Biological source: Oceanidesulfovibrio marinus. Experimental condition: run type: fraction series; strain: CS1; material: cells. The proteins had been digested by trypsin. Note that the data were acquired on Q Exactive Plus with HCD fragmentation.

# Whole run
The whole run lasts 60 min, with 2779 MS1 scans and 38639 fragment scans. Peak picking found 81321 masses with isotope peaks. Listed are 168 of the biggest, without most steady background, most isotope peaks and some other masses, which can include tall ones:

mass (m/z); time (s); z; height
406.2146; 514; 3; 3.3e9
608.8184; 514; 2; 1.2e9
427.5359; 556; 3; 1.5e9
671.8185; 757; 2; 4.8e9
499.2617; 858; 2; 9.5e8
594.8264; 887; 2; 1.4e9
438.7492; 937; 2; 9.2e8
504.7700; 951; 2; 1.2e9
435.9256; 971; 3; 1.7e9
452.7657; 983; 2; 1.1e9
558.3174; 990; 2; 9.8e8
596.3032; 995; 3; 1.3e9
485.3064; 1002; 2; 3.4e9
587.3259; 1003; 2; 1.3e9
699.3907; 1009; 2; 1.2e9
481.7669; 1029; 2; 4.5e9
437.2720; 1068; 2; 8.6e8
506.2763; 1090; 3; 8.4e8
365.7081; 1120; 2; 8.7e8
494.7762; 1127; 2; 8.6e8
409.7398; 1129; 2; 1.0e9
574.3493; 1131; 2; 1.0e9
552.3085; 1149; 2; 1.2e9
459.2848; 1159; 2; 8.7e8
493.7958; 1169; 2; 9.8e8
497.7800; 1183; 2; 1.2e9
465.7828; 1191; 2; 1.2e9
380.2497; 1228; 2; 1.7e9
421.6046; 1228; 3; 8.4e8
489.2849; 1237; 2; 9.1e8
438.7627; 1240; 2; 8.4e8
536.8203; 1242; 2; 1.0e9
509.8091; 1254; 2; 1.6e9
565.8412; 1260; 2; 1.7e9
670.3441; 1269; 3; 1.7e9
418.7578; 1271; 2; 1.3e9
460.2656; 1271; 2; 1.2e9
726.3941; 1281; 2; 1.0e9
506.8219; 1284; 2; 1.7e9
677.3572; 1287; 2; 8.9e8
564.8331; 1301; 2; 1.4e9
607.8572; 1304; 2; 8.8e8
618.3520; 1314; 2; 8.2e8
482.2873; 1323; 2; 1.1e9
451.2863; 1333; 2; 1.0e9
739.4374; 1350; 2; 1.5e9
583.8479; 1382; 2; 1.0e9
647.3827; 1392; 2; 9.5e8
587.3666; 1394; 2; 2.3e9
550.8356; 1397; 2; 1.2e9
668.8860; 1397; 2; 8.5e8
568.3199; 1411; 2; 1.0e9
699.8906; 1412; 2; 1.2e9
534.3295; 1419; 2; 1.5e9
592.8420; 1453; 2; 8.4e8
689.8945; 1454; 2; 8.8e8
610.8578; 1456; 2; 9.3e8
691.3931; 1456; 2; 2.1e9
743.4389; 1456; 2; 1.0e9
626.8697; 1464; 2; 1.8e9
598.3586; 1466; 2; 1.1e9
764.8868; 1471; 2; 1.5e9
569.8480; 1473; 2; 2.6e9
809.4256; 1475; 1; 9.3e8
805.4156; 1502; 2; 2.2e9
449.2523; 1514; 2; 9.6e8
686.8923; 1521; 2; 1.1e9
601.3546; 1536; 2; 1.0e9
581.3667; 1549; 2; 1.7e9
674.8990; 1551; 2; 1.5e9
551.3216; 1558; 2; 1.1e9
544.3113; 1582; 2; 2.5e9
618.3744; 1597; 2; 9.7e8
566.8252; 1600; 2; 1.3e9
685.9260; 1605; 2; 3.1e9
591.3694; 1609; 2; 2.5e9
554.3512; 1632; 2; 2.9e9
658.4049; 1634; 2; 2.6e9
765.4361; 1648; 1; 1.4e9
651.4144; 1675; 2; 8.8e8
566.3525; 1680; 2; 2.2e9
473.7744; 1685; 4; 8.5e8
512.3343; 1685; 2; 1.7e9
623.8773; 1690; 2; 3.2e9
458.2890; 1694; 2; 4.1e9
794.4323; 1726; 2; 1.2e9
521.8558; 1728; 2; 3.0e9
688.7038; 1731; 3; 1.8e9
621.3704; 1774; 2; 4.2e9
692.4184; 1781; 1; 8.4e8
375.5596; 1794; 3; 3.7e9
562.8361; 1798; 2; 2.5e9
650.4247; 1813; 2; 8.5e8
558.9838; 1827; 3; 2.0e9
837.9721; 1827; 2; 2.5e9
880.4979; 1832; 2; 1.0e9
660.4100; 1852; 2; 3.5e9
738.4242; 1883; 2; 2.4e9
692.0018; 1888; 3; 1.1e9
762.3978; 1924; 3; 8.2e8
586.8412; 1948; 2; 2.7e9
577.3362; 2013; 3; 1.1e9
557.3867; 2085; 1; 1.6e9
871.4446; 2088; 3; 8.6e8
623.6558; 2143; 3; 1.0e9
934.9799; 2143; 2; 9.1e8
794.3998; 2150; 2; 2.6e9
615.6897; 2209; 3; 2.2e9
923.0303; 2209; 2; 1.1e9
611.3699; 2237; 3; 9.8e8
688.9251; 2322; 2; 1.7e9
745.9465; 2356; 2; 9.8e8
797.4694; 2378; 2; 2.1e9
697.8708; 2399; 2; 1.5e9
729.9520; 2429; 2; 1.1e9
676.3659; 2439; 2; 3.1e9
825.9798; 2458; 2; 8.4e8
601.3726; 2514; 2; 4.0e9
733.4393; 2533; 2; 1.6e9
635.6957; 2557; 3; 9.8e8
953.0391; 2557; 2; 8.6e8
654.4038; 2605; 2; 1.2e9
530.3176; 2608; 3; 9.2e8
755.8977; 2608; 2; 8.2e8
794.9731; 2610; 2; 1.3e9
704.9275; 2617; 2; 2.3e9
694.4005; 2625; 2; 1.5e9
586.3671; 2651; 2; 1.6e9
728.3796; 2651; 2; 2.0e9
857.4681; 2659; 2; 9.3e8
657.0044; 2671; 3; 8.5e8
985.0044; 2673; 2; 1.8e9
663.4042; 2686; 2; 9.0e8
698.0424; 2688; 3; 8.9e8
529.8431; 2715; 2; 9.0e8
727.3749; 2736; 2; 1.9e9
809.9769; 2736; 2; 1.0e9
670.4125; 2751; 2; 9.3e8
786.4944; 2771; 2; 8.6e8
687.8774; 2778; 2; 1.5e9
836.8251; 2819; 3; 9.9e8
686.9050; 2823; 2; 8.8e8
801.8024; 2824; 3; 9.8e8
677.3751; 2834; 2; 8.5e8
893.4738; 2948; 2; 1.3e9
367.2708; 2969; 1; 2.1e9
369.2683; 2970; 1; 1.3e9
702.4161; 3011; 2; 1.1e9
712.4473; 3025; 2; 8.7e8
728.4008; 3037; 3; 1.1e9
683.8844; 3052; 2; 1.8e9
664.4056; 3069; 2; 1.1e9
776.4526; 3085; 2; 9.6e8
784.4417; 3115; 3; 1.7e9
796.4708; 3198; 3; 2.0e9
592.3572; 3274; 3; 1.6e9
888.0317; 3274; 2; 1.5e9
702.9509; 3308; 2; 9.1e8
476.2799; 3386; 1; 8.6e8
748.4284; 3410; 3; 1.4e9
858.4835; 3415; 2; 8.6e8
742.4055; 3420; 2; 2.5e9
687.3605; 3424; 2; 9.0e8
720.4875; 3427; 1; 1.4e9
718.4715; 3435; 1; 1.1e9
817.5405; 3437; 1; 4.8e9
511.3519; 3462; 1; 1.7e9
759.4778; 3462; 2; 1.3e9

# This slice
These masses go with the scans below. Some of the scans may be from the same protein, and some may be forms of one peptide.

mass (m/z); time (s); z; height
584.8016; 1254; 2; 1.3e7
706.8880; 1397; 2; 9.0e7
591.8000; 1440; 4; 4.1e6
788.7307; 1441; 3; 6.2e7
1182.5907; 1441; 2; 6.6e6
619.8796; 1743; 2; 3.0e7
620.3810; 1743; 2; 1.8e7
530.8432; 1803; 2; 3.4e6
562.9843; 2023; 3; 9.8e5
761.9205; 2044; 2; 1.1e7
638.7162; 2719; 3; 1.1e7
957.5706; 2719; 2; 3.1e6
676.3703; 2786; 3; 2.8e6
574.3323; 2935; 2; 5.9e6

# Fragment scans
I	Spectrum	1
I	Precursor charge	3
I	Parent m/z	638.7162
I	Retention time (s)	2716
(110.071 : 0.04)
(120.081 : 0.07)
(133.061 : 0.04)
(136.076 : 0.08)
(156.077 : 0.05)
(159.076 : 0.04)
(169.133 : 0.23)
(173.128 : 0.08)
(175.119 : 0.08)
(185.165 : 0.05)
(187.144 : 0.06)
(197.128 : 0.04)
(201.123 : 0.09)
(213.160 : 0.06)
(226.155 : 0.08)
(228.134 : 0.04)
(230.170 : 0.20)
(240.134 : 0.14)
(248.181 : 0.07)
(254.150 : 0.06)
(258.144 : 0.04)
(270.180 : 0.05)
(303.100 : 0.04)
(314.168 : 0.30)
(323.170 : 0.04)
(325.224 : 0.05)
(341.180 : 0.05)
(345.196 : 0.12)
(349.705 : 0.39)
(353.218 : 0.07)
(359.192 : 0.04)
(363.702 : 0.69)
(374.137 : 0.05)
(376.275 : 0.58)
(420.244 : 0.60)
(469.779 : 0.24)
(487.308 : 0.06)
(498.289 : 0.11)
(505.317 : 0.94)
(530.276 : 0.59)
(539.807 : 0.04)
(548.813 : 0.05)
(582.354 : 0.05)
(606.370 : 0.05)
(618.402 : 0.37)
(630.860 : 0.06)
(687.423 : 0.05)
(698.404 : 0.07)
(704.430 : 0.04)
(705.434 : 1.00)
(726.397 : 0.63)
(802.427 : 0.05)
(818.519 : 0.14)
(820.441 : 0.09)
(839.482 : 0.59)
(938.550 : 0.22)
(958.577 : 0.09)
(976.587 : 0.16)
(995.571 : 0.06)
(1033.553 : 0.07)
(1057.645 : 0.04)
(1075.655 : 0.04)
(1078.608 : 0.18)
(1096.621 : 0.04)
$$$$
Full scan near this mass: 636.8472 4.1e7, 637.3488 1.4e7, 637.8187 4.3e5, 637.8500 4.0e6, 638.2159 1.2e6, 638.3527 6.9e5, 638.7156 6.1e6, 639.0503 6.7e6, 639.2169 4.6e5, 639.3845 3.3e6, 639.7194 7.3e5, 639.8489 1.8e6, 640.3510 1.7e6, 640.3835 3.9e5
Shortlist:
  (+229.16)-N(+0.98)GQPVLVGTISIEK(+229.16)	0.99
Protein: Protein translocase subunit SecA (secA, A0A6P1ZP92)
Labelled peaks: {"705.434": "y4", "505.317": "y2", "726.397": "b5", "839.482": "b6", "530.276": "b3", "376.275": "y1", "618.402": "y3", "169.133": "internal PV-CO", "938.550": "b7", "230.170": "whole tag", "1078.608": "b9-H2O", "976.587": "y7", "240.134": "internal VGT-H2O", "818.519": "y5", "345.196": "b1", "958.577": "y7-H2O", "201.123": "internal IS", "173.128": "internal IS-CO", "353.218": "y4^2", "698.404": "a5", "213.160": "internal VL", "487.308": "y2-H2O", "995.571": "b8", "185.165": "internal VL-CO", "270.180": "internal LVG", "687.423": "y4-H2O", "1057.645": "y8-H2O", "159.076": "internal GT", "258.144": "internal VGT", "1075.655": "y8", "197.128": "internal PV", "1096.621": "b9", "359.192": "internal GTIS"}

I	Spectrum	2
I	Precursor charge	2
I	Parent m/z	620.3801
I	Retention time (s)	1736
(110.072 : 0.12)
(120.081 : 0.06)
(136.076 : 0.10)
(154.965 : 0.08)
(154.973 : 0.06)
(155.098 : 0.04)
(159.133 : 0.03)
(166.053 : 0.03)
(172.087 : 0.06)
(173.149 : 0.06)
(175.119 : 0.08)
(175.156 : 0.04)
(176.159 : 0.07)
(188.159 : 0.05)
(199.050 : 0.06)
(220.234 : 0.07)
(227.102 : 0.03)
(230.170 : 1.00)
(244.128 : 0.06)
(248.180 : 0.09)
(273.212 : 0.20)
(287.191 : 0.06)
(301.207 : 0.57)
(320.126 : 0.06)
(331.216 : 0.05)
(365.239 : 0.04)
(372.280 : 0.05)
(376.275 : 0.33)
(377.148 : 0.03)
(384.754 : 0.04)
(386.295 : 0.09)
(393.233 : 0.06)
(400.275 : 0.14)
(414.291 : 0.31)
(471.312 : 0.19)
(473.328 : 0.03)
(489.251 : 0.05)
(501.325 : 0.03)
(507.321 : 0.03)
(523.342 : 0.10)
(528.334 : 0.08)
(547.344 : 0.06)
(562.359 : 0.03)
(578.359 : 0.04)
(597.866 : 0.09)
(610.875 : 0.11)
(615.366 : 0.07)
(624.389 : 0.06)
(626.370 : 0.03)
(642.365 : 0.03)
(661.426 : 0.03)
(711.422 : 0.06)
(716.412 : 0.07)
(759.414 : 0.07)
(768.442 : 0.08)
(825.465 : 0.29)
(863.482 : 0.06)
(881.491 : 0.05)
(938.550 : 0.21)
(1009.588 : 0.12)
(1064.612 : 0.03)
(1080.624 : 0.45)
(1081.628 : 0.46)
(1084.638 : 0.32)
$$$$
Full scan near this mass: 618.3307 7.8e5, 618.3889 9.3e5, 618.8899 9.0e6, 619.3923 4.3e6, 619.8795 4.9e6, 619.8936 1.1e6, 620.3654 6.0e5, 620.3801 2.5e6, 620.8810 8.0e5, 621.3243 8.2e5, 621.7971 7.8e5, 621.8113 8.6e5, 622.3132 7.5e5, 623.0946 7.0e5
Shortlist:
  (+229.16)-GAAVSTFK(+229.16) picked at isotope +1	0.70
Protein: Uncharacterized protein (DQK91_10460, A0A6P1ZIP6), if the peptide is right
Labelled peaks: {"230.170": "whole tag", "376.275": "y1", "610.875": "prec-H2O^2", "523.342": "y2", "528.334": "b4", "615.366": "b5", "716.412": "b6", "863.482": "b7", "624.389": "y3", "287.191": "b1", "711.422": "y4", "120.081": "imm(F)"}

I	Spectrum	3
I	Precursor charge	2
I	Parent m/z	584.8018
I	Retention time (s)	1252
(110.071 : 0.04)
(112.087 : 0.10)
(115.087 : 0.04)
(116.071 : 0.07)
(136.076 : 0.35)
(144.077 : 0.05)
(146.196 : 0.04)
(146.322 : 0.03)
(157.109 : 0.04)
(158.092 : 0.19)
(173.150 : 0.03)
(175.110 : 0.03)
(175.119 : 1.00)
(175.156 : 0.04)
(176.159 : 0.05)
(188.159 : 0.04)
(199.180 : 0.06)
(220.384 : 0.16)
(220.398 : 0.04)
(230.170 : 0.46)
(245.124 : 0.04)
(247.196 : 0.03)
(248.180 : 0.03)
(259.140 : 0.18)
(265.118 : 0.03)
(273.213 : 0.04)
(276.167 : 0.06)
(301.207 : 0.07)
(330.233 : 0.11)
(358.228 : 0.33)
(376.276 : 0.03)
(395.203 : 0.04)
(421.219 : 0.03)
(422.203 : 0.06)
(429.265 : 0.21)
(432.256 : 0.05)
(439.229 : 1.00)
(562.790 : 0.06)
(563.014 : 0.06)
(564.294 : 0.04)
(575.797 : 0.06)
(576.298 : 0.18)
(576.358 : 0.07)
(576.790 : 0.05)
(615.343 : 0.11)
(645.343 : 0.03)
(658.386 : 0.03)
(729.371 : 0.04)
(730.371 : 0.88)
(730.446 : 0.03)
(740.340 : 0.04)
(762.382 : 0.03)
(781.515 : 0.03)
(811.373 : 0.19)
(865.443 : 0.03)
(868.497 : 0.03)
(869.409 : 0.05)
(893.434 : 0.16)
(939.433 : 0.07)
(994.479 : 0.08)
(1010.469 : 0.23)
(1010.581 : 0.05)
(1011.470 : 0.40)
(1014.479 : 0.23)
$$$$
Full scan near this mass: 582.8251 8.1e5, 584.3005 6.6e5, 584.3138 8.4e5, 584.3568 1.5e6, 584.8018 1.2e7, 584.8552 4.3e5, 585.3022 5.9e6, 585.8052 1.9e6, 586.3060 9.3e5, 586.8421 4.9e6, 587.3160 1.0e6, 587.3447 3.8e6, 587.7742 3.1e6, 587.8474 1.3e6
Shortlist:
  (+229.16)-QAWDYTR	0.99
Protein: DNA-binding response regulator (DQK91_18170, A0A6P1ZCJ0)
Labelled peaks: {"439.229": "y3", "175.119": "y1", "730.371": "b4", "230.170": "whole tag", "136.076": "imm(Y)", "358.228": "b1", "429.265": "b2", "158.092": "y1-NH3", "811.373": "y6", "259.140": "y2-NH3", "893.434": "b5", "330.233": "a1", "615.343": "b3", "112.087": "imm(R-NH3)", "994.479": "b6", "422.203": "y3-NH3", "575.797": "prec-H2O^2", "276.167": "y2", "740.340": "y5", "157.109": "y1-H2O", "865.443": "a5", "421.219": "y3-H2O", "265.118": "internal YT"}

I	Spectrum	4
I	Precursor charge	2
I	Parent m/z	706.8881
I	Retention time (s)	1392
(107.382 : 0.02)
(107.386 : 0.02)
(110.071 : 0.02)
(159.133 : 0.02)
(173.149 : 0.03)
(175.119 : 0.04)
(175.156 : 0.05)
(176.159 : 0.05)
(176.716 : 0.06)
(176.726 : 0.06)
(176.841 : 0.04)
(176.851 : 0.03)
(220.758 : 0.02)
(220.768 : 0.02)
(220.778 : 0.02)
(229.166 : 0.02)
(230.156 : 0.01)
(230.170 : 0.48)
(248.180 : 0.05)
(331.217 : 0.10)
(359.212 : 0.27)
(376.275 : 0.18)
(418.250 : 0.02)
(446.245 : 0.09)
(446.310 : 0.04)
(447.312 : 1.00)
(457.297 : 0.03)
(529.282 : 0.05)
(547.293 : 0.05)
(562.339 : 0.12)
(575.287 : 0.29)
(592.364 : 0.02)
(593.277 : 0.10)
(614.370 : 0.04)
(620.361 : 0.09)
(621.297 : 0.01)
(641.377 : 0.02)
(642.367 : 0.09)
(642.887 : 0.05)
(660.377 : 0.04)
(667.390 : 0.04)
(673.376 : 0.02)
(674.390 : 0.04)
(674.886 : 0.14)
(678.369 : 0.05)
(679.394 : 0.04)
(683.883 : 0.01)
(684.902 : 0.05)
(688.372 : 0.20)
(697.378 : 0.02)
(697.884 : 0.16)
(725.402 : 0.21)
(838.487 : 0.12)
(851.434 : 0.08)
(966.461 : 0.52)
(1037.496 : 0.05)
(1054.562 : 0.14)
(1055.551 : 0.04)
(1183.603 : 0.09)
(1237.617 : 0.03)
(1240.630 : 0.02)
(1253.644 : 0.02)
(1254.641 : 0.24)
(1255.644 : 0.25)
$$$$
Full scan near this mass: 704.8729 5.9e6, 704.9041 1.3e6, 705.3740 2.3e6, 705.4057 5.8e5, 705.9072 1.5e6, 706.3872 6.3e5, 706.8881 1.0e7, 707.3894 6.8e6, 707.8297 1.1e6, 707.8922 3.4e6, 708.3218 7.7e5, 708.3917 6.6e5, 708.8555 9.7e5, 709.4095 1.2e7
Shortlist:
  (+229.16)-ESEIYDAK(+229.16)	0.99
Protein: Aminodeoxychorismate lyase (E8L03_08820, A0ABX6NFM4)
Labelled peaks: {"447.312": "y2", "966.461": "b6", "230.170": "whole tag", "575.287": "b3", "359.212": "b1", "725.402": "y4", "688.372": "b4", "376.275": "y1", "697.884": "prec-H2O^2", "1054.562": "y7", "838.487": "y5", "562.339": "y3", "331.217": "a1", "446.245": "b2", "851.434": "b5", "547.293": "a3", "1037.496": "b7", "660.377": "a4", "418.250": "a2"}

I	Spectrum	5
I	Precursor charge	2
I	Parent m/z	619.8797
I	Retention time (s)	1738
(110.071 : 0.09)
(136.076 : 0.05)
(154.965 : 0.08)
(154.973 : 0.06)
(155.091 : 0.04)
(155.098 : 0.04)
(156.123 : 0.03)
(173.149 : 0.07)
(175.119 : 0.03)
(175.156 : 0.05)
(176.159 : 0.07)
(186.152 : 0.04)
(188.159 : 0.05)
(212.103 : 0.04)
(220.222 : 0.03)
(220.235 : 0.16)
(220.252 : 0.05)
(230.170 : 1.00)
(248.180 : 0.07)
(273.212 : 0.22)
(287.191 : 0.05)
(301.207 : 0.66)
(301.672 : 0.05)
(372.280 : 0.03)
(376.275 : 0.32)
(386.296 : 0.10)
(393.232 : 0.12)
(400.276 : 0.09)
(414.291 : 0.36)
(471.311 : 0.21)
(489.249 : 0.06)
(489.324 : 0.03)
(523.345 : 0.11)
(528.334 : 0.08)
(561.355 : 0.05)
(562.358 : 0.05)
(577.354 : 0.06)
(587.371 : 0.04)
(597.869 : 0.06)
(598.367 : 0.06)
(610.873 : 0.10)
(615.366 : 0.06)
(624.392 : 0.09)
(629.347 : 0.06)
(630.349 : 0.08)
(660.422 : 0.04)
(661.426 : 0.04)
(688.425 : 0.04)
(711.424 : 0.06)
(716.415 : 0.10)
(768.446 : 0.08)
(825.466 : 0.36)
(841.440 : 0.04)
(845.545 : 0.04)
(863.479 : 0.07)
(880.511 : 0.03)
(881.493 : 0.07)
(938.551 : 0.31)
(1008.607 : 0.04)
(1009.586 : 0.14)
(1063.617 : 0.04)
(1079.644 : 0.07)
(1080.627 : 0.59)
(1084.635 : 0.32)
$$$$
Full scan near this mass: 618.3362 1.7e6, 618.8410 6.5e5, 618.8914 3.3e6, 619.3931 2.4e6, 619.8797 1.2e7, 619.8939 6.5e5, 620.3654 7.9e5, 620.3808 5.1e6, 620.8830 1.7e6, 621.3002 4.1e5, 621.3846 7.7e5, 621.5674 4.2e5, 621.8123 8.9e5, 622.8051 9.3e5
Shortlist:
  (+229.16)-GAAVSTFK(+229.16)	0.90
Protein: Uncharacterized protein (DQK91_10460, A0A6P1ZIP6)
Labelled peaks: {"230.170": "whole tag", "376.275": "y1", "523.345": "y2", "610.873": "prec-H2O^2", "716.415": "b6", "624.392": "y3", "528.334": "b4", "863.479": "b7", "711.424": "y4", "615.366": "b5", "287.191": "b1", "587.371": "a5"}

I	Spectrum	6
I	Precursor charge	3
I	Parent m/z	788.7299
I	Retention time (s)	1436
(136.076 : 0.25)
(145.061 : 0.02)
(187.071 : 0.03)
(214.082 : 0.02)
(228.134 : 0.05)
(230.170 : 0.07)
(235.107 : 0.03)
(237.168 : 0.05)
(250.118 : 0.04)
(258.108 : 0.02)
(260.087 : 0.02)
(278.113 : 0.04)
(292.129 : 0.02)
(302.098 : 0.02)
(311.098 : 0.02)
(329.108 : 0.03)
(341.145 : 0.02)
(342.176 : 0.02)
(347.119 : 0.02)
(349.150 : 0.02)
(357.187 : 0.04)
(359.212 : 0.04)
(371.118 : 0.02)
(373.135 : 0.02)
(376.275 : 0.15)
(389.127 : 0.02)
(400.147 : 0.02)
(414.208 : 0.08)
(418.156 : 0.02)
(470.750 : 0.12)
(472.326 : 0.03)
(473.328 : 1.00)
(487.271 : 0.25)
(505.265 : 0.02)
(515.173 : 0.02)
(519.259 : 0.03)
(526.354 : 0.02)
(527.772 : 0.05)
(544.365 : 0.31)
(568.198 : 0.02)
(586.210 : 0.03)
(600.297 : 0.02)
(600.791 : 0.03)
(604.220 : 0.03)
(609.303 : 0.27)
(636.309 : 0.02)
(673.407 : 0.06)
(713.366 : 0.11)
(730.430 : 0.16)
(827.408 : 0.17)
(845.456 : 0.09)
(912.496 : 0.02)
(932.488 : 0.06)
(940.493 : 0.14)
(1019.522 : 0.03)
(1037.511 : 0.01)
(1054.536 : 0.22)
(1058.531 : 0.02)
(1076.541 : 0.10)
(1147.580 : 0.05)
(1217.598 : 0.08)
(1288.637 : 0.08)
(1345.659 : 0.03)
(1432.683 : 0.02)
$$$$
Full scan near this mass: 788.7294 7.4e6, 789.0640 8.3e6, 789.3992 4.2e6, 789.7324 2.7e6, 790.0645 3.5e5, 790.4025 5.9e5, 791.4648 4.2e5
Shortlist:
  (+229.16)-EQPENLNYAGSSDGEAPK(+229.16)	0.99
Protein: Protein translocase subunit SecA (secA, A0A6P1ZP92)
Labelled peaks: {"473.328": "y2", "544.365": "y3", "136.076": "imm(Y)", "487.271": "b2", "1054.536": "b7", "827.408": "b5", "730.430": "y5", "376.275": "y1", "940.493": "b6", "713.366": "b4", "1076.541": "y9", "845.456": "y6", "1217.598": "b8", "1288.637": "b9", "230.170": "whole tag", "932.488": "y7", "673.407": "y4", "237.168": "y2^2", "228.134": "internal NL", "1147.580": "y10", "359.212": "b1", "278.113": "internal NY", "250.118": "internal NY-CO", "187.071": "internal GE", "1019.522": "y8", "235.107": "internal YA", "1345.659": "b10", "145.061": "internal GS", "302.098": "internal DGE", "1058.531": "y9-H2O", "341.145": "internal PEN", "347.119": "internal GSSD", "258.108": "internal GEA", "342.176": "internal NLN", "1432.683": "b11", "292.129": "internal YAG", "260.087": "internal SDG", "526.354": "y3-H2O", "349.150": "internal NYA", "373.135": "internal DGEA", "912.496": "a6", "389.127": "internal SDGE", "1037.511": "b7-NH3"}

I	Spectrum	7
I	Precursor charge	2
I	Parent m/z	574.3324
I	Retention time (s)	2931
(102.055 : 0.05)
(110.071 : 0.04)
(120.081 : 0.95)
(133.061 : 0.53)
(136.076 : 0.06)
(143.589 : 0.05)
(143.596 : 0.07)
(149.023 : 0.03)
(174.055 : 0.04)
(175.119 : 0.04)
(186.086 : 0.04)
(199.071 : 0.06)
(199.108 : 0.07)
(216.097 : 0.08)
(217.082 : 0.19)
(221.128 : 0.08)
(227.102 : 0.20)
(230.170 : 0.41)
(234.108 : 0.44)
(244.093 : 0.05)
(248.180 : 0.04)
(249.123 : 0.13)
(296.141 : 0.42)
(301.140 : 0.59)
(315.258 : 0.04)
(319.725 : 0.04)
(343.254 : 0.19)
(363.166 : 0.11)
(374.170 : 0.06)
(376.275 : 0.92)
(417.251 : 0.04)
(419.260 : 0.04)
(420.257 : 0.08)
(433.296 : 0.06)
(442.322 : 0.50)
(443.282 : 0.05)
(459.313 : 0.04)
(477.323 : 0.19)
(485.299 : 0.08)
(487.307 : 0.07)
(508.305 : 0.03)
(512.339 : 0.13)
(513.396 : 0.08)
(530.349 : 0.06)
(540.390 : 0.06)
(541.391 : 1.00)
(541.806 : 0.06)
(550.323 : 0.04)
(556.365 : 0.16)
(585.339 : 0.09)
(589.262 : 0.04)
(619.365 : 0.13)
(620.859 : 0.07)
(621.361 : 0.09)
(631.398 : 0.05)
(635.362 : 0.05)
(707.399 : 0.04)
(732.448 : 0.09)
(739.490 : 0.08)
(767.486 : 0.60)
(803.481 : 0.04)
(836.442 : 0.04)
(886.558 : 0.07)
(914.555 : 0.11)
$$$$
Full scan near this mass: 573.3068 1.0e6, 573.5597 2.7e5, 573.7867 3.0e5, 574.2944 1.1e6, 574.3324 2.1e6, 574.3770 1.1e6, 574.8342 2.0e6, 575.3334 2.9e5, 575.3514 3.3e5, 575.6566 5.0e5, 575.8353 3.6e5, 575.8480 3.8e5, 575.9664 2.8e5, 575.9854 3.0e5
Shortlist:
  (+229.16)-LVVPEFTN	0.99
Protein: Aminodeoxychorismate lyase (E8L03_08820, A0ABX6NFM4)
Labelled peaks: {"541.391": "b3", "120.081": "imm(F)", "767.486": "b5", "133.061": "y1", "442.322": "b2", "234.108": "y2", "230.170": "whole tag", "227.102": "internal PE", "217.082": "y2-NH3", "343.254": "b1", "249.123": "internal FT", "914.555": "b6", "363.166": "y3-H2O", "221.128": "internal FT-CO", "739.490": "a5", "513.396": "a3", "216.097": "y2-H2O", "886.558": "a6", "199.108": "internal PE-CO", "374.170": "internal PEF", "102.055": "imm(E)", "315.258": "a1", "589.262": "y5-H2O"}

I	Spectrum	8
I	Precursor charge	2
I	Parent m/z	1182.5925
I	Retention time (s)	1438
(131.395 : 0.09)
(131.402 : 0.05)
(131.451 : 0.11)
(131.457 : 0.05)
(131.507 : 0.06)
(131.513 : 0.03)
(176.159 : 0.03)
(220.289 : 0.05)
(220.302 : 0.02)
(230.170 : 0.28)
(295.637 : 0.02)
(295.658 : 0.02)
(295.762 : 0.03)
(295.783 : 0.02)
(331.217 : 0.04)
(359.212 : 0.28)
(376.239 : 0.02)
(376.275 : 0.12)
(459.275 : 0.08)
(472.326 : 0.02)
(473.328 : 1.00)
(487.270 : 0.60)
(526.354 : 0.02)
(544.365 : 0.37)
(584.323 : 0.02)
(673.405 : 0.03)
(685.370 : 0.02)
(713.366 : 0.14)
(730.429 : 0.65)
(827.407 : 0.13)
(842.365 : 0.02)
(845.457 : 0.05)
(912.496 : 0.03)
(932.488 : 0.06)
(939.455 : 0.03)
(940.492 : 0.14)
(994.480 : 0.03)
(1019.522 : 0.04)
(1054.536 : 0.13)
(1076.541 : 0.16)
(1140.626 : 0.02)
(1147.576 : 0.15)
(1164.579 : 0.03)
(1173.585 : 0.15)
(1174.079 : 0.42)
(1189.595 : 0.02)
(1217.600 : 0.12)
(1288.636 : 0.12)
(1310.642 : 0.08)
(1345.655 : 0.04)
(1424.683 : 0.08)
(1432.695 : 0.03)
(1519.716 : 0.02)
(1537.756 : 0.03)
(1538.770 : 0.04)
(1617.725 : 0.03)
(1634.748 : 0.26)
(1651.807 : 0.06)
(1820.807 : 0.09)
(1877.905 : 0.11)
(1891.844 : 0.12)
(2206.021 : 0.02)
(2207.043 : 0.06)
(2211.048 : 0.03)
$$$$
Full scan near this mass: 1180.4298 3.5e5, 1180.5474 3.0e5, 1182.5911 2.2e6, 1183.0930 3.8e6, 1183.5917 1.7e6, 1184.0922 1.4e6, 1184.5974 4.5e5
Same neutral mass as scan 6, in a different charge state and at about the same time. The peaks in common include scan 6's y3, y4, y5, y6, y7, y8, y9 and y10.
Shortlist:
  (+229.16)-EQPENLNYAGSSDGEAPK(+229.16)	0.99
Protein: Protein translocase subunit SecA (secA, A0A6P1ZP92)
Labelled peaks: {"473.328": "y2", "730.429": "y5", "487.270": "b2", "1174.079": "prec-NH3^2", "544.365": "y3", "230.170": "whole tag", "359.212": "b1", "1634.748": "b13", "1076.541": "y9", "1173.585": "prec-H2O^2", "1147.576": "y10", "940.492": "b6", "713.366": "b4", "1054.536": "b7", "827.407": "b5", "1891.844": "b16", "376.275": "y1", "1288.636": "b9", "1217.600": "b8", "1877.905": "y16", "1820.807": "b15", "1424.683": "y12", "1310.642": "y11", "459.275": "a2", "932.488": "y7", "1651.807": "y14", "845.457": "y6", "331.217": "a1", "1019.522": "y8", "1345.655": "b10", "1538.770": "y13 13C", "939.455": "y16^2", "1537.756": "y13", "673.405": "y4", "1432.695": "b11", "994.480": "y17-H2O^2", "912.496": "a6", "1617.725": "b13-NH3", "1519.716": "b12", "685.370": "a4", "584.323": "b3", "526.354": "y3-H2O"}

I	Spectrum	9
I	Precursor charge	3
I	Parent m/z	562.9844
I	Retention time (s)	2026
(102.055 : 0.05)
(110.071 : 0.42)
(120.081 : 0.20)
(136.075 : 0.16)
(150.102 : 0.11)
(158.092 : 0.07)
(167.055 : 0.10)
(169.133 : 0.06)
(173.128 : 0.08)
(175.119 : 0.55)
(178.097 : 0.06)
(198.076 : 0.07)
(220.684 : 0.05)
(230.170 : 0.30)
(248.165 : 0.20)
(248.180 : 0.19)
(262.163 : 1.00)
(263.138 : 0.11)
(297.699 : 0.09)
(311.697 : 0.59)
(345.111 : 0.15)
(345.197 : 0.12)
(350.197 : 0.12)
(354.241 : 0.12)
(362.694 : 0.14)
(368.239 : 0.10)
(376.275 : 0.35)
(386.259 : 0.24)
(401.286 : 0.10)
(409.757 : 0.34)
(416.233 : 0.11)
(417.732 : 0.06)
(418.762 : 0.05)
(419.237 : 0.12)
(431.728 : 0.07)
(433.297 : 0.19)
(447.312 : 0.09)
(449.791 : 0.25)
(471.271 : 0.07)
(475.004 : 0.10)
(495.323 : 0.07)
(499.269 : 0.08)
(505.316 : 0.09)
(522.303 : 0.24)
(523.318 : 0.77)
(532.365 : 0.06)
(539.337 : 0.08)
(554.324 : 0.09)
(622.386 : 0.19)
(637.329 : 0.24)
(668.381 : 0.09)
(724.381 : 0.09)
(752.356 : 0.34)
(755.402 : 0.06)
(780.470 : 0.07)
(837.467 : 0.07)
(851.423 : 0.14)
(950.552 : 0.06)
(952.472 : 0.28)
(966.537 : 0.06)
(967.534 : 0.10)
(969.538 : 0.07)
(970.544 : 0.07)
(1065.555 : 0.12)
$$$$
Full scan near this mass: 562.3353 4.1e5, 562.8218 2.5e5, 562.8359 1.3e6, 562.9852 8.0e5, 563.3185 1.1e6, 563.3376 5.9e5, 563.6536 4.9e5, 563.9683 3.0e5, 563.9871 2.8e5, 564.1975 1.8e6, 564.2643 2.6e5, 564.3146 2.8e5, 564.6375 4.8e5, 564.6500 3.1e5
Shortlist:
  (+229.16)-GVHVITVN(+0.98)DYLAR	0.99
Protein: Protein translocase subunit SecA (secA, A0A6P1ZP92)
Labelled peaks: {"262.163": "b3^2", "523.318": "b3", "311.697": "b4^2", "175.119": "y1", "110.071": "imm(H)", "752.356": "y6", "409.757": "b6-H2O^2", "230.170": "whole tag", "952.472": "y8", "522.303": "y4", "637.329": "y5", "386.259": "b2", "622.386": "b4", "136.075": "imm(Y)", "851.423": "y7", "1065.555": "y9", "368.239": "b5^2", "495.323": "a3", "158.092": "y1-NH3", "418.762": "b6^2"}

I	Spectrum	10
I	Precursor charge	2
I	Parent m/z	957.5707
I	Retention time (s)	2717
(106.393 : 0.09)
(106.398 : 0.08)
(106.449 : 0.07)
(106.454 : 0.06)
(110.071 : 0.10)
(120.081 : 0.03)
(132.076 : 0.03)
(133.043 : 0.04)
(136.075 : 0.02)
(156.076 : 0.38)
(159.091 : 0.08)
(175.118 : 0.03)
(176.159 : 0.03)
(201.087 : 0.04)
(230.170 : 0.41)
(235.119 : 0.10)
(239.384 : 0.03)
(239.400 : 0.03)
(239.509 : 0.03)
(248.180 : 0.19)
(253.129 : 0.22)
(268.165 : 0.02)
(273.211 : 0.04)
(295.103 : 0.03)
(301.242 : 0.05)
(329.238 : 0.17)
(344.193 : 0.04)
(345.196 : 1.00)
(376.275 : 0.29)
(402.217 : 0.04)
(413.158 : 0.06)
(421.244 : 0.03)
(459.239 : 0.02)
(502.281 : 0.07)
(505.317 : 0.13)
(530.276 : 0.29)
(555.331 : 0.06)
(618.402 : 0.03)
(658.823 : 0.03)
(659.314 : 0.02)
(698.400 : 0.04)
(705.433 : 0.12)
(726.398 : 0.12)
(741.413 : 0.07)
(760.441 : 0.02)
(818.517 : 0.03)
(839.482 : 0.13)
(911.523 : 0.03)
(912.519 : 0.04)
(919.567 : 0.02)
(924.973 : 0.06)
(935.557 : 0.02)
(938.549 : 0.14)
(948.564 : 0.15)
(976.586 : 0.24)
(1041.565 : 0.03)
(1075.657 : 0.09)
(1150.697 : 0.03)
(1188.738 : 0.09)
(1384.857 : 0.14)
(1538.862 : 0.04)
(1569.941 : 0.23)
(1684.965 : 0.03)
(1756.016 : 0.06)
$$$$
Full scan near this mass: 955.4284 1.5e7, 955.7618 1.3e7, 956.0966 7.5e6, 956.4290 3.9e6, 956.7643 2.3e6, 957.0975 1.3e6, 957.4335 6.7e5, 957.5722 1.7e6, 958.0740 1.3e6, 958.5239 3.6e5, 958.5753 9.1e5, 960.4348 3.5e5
The same neutral mass as scan 1, at another charge and at about the same time. The peaks in common include scan 1's b7, y1, y2, y3, y4, y5, y7 and y8.
Shortlist:
  (+229.16)-N(+0.98)GQPVLVGTISIEK(+229.16)	0.99
Protein: Protein translocase subunit SecA (secA, A0A6P1ZP92)
Labelled peaks: {"345.196": "b1", "230.170": "whole tag", "376.275": "y1", "530.276": "b3", "976.586": "y7", "1569.941": "y13", "948.564": "prec-H2O^2", "938.549": "b7", "1384.857": "y11", "505.317": "y2", "839.482": "b6", "726.398": "b5", "705.433": "y4", "1188.738": "y9", "1075.657": "y8", "502.281": "a3", "1538.862": "b13", "402.217": "b2", "698.400": "a5", "818.517": "y5", "618.402": "y3", "919.567": "y6"}

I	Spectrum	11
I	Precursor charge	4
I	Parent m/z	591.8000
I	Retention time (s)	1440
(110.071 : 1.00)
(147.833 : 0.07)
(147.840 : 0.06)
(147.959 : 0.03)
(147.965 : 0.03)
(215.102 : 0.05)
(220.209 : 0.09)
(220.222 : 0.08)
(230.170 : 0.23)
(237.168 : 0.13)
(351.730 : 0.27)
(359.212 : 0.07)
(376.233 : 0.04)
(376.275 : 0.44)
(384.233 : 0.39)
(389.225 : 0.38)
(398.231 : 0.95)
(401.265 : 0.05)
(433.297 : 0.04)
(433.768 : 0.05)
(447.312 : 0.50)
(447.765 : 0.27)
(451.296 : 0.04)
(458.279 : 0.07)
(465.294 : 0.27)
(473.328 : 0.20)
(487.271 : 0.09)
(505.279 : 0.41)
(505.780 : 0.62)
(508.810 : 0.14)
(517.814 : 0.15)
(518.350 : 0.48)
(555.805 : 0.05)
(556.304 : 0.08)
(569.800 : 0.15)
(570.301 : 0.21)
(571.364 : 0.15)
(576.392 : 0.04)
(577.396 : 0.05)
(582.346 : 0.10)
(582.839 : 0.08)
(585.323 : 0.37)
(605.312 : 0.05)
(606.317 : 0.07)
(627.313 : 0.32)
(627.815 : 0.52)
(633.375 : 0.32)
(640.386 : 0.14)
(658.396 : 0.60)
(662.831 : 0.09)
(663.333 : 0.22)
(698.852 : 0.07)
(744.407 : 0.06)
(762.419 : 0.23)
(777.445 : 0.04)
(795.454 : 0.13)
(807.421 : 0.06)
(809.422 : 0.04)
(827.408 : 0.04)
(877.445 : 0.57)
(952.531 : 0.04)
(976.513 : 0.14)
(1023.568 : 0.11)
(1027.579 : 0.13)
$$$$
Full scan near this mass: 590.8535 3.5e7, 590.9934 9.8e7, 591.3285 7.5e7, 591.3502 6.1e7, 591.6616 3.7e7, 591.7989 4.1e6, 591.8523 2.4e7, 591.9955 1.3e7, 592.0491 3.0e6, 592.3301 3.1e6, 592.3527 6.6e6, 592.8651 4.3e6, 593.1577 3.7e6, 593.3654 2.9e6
Same neutral mass as scan 8, at another charge and at about the same time. Shared peaks include scan 8's b1, b2, b5, y1 and y2.
Shortlist:
  (+229.16)-EQPENLNYAGSSDGEAPK(+229.16)	0.90
Protein: Protein translocase subunit SecA (secA, A0A6P1ZP92)
Labelled peaks: {"376.275": "y1", "230.170": "whole tag", "473.328": "y2", "237.168": "y2^2", "487.271": "b2", "359.212": "b1", "827.408": "b5"}
Probable second peptide in the scan: (+229.16)-EVLSHVDEDAAK(+229.16), charge 3, m/z 590.99; its peaks: y2 447.312, b2 458.279, y3 518.350, b3 571.364, y4 633.375, b4 658.396, y5 762.419, b5 795.454, y6 877.445, y7 976.513

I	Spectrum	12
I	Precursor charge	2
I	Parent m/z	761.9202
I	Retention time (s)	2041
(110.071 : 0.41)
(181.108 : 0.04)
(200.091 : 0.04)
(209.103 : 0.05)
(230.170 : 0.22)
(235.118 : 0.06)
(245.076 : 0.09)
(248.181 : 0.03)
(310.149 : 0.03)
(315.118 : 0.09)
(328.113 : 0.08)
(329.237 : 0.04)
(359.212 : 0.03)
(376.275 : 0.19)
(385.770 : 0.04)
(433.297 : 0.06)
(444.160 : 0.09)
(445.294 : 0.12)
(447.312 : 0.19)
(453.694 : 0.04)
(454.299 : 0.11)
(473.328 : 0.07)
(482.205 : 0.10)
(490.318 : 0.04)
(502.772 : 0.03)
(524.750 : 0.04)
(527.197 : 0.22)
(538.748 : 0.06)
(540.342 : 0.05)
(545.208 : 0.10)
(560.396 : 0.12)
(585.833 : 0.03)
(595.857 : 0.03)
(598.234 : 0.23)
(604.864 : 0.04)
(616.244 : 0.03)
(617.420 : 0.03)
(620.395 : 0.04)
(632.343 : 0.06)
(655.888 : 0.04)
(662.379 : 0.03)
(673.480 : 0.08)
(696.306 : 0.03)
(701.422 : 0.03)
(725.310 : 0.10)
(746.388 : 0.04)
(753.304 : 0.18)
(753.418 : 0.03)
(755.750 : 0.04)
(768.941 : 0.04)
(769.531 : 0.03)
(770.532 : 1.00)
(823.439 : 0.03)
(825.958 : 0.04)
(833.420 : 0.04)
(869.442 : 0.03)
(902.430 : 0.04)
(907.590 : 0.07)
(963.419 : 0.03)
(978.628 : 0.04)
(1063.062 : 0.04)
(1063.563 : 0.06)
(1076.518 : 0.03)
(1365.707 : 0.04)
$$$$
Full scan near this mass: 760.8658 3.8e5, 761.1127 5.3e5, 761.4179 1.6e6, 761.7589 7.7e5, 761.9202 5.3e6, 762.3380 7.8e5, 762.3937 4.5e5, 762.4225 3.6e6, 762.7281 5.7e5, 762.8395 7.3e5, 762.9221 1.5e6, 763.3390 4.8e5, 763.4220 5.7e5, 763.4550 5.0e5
Shortlist: no reliable match

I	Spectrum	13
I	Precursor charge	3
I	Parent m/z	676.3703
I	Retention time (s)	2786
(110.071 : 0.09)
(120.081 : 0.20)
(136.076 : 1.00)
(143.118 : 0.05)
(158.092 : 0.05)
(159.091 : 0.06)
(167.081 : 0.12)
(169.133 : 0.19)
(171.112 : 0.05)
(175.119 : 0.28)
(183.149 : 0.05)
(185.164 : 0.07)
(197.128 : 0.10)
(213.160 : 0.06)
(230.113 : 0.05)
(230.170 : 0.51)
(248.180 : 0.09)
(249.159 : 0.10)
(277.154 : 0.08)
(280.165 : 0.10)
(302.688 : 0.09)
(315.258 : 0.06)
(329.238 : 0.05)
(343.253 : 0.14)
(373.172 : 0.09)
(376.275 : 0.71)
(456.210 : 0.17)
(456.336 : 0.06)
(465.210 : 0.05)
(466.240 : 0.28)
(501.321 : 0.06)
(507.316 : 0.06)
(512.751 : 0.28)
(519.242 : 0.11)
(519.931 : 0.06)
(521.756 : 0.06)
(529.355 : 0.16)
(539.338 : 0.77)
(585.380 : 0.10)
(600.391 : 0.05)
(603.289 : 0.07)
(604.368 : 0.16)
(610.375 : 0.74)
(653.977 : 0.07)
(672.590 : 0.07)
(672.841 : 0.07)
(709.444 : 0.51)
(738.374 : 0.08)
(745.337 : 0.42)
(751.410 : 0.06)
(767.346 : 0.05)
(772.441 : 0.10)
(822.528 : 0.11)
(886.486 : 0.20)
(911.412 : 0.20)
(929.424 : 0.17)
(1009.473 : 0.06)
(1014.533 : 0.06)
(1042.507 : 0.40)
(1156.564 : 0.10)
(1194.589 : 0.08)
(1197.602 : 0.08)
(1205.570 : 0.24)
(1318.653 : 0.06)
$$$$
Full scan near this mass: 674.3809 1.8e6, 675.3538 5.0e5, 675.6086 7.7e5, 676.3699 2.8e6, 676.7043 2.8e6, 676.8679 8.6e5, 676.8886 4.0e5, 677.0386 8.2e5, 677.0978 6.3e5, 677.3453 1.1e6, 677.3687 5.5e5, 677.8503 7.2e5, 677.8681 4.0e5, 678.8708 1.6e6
Shortlist:
  (+229.16)-EC(+57.02)PEPSLYIVAYK(+229.16)	0.99
Protein: Aminodeoxychorismate lyase (E8L03_08820, A0ABX6NFM4)
Labelled peaks: {"136.076": "imm(Y)", "539.338": "y2", "610.375": "y3", "376.275": "y1", "709.444": "y4", "230.170": "whole tag", "745.337": "b4", "1042.507": "b7", "1205.570": "b8", "911.412": "b6-H2O", "929.424": "b6", "519.242": "b2", "822.528": "y5", "249.159": "internal LY-CO", "277.154": "internal LY", "185.164": "internal IV-CO", "1318.653": "b9", "213.160": "internal IV", "171.112": "internal VA", "143.118": "internal VA-CO"}

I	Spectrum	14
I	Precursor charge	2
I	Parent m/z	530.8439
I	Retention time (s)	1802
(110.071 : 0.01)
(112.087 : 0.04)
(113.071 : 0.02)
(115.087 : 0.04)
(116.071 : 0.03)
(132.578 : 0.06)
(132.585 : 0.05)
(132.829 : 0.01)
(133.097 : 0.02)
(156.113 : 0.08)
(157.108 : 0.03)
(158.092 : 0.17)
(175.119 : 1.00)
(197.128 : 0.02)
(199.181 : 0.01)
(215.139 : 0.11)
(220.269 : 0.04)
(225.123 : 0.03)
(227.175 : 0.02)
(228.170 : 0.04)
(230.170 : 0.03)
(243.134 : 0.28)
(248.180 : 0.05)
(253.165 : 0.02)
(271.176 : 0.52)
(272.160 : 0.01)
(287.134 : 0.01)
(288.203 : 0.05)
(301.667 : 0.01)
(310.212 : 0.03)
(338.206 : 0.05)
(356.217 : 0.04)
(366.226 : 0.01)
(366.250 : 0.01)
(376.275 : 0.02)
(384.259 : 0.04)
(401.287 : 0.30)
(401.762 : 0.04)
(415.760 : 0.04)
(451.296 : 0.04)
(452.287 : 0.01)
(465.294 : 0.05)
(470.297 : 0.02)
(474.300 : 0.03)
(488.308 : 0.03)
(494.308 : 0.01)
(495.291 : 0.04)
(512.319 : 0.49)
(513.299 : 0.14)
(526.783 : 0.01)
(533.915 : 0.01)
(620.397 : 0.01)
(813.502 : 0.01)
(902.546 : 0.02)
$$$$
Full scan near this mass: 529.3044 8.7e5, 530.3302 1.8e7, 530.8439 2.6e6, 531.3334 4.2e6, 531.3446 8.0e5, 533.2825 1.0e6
Shortlist: no reliable match

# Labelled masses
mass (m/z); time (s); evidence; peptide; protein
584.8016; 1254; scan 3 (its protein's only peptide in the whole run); (+229.16)-QAWDYTR; DNA-binding response regulator (A0A6P1ZCJ0) (rests on one peptide)
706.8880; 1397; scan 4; (+229.16)-ESEIYDAK(+229.16); Aminodeoxychorismate lyase (A0ABX6NFM4)
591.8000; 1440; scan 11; (+229.16)-EQPENLNYAGSSDGEAPK(+229.16); secA
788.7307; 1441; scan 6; (+229.16)-EQPENLNYAGSSDGEAPK(+229.16); secA
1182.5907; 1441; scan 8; (+229.16)-EQPENLNYAGSSDGEAPK(+229.16); secA
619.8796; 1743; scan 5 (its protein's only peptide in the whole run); (+229.16)-GAAVSTFK(+229.16); Uncharacterized protein (A0A6P1ZIP6) (rests on one peptide)
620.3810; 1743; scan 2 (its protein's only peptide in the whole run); (+229.16)-GAAVSTFK(+229.16) picked at isotope +1 (uncertain); Uncharacterized protein (A0A6P1ZIP6), if the peptide is right (rests on one peptide)
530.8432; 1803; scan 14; unknown; -
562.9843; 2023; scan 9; (+229.16)-GVHVITVN(+0.98)DYLAR; secA
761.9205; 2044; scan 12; unknown; -
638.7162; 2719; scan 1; (+229.16)-N(+0.98)GQPVLVGTISIEK(+229.16); secA
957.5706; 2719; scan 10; (+229.16)-N(+0.98)GQPVLVGTISIEK(+229.16); secA
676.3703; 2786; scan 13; (+229.16)-EC(+57.02)PEPSLYIVAYK(+229.16); Aminodeoxychorismate lyase (A0ABX6NFM4)
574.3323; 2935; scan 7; (+229.16)-LVVPEFTN; Aminodeoxychorismate lyase (A0ABX6NFM4)

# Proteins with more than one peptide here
- Scans 1, 6, 8, 9, 10 and 11: 3 peptides of Protein translocase subunit SecA (secA, A0A6P1ZP92). These scans cover residues 125-137, 430-443 and 788-805 of its 839 residues.
- Scans 4, 7 and 13: 3 peptides of Aminodeoxychorismate lyase (E8L03_08820, A0ABX6NFM4). These scans cover residues 133-145, 224-231 and 258-265 of its 316 residues.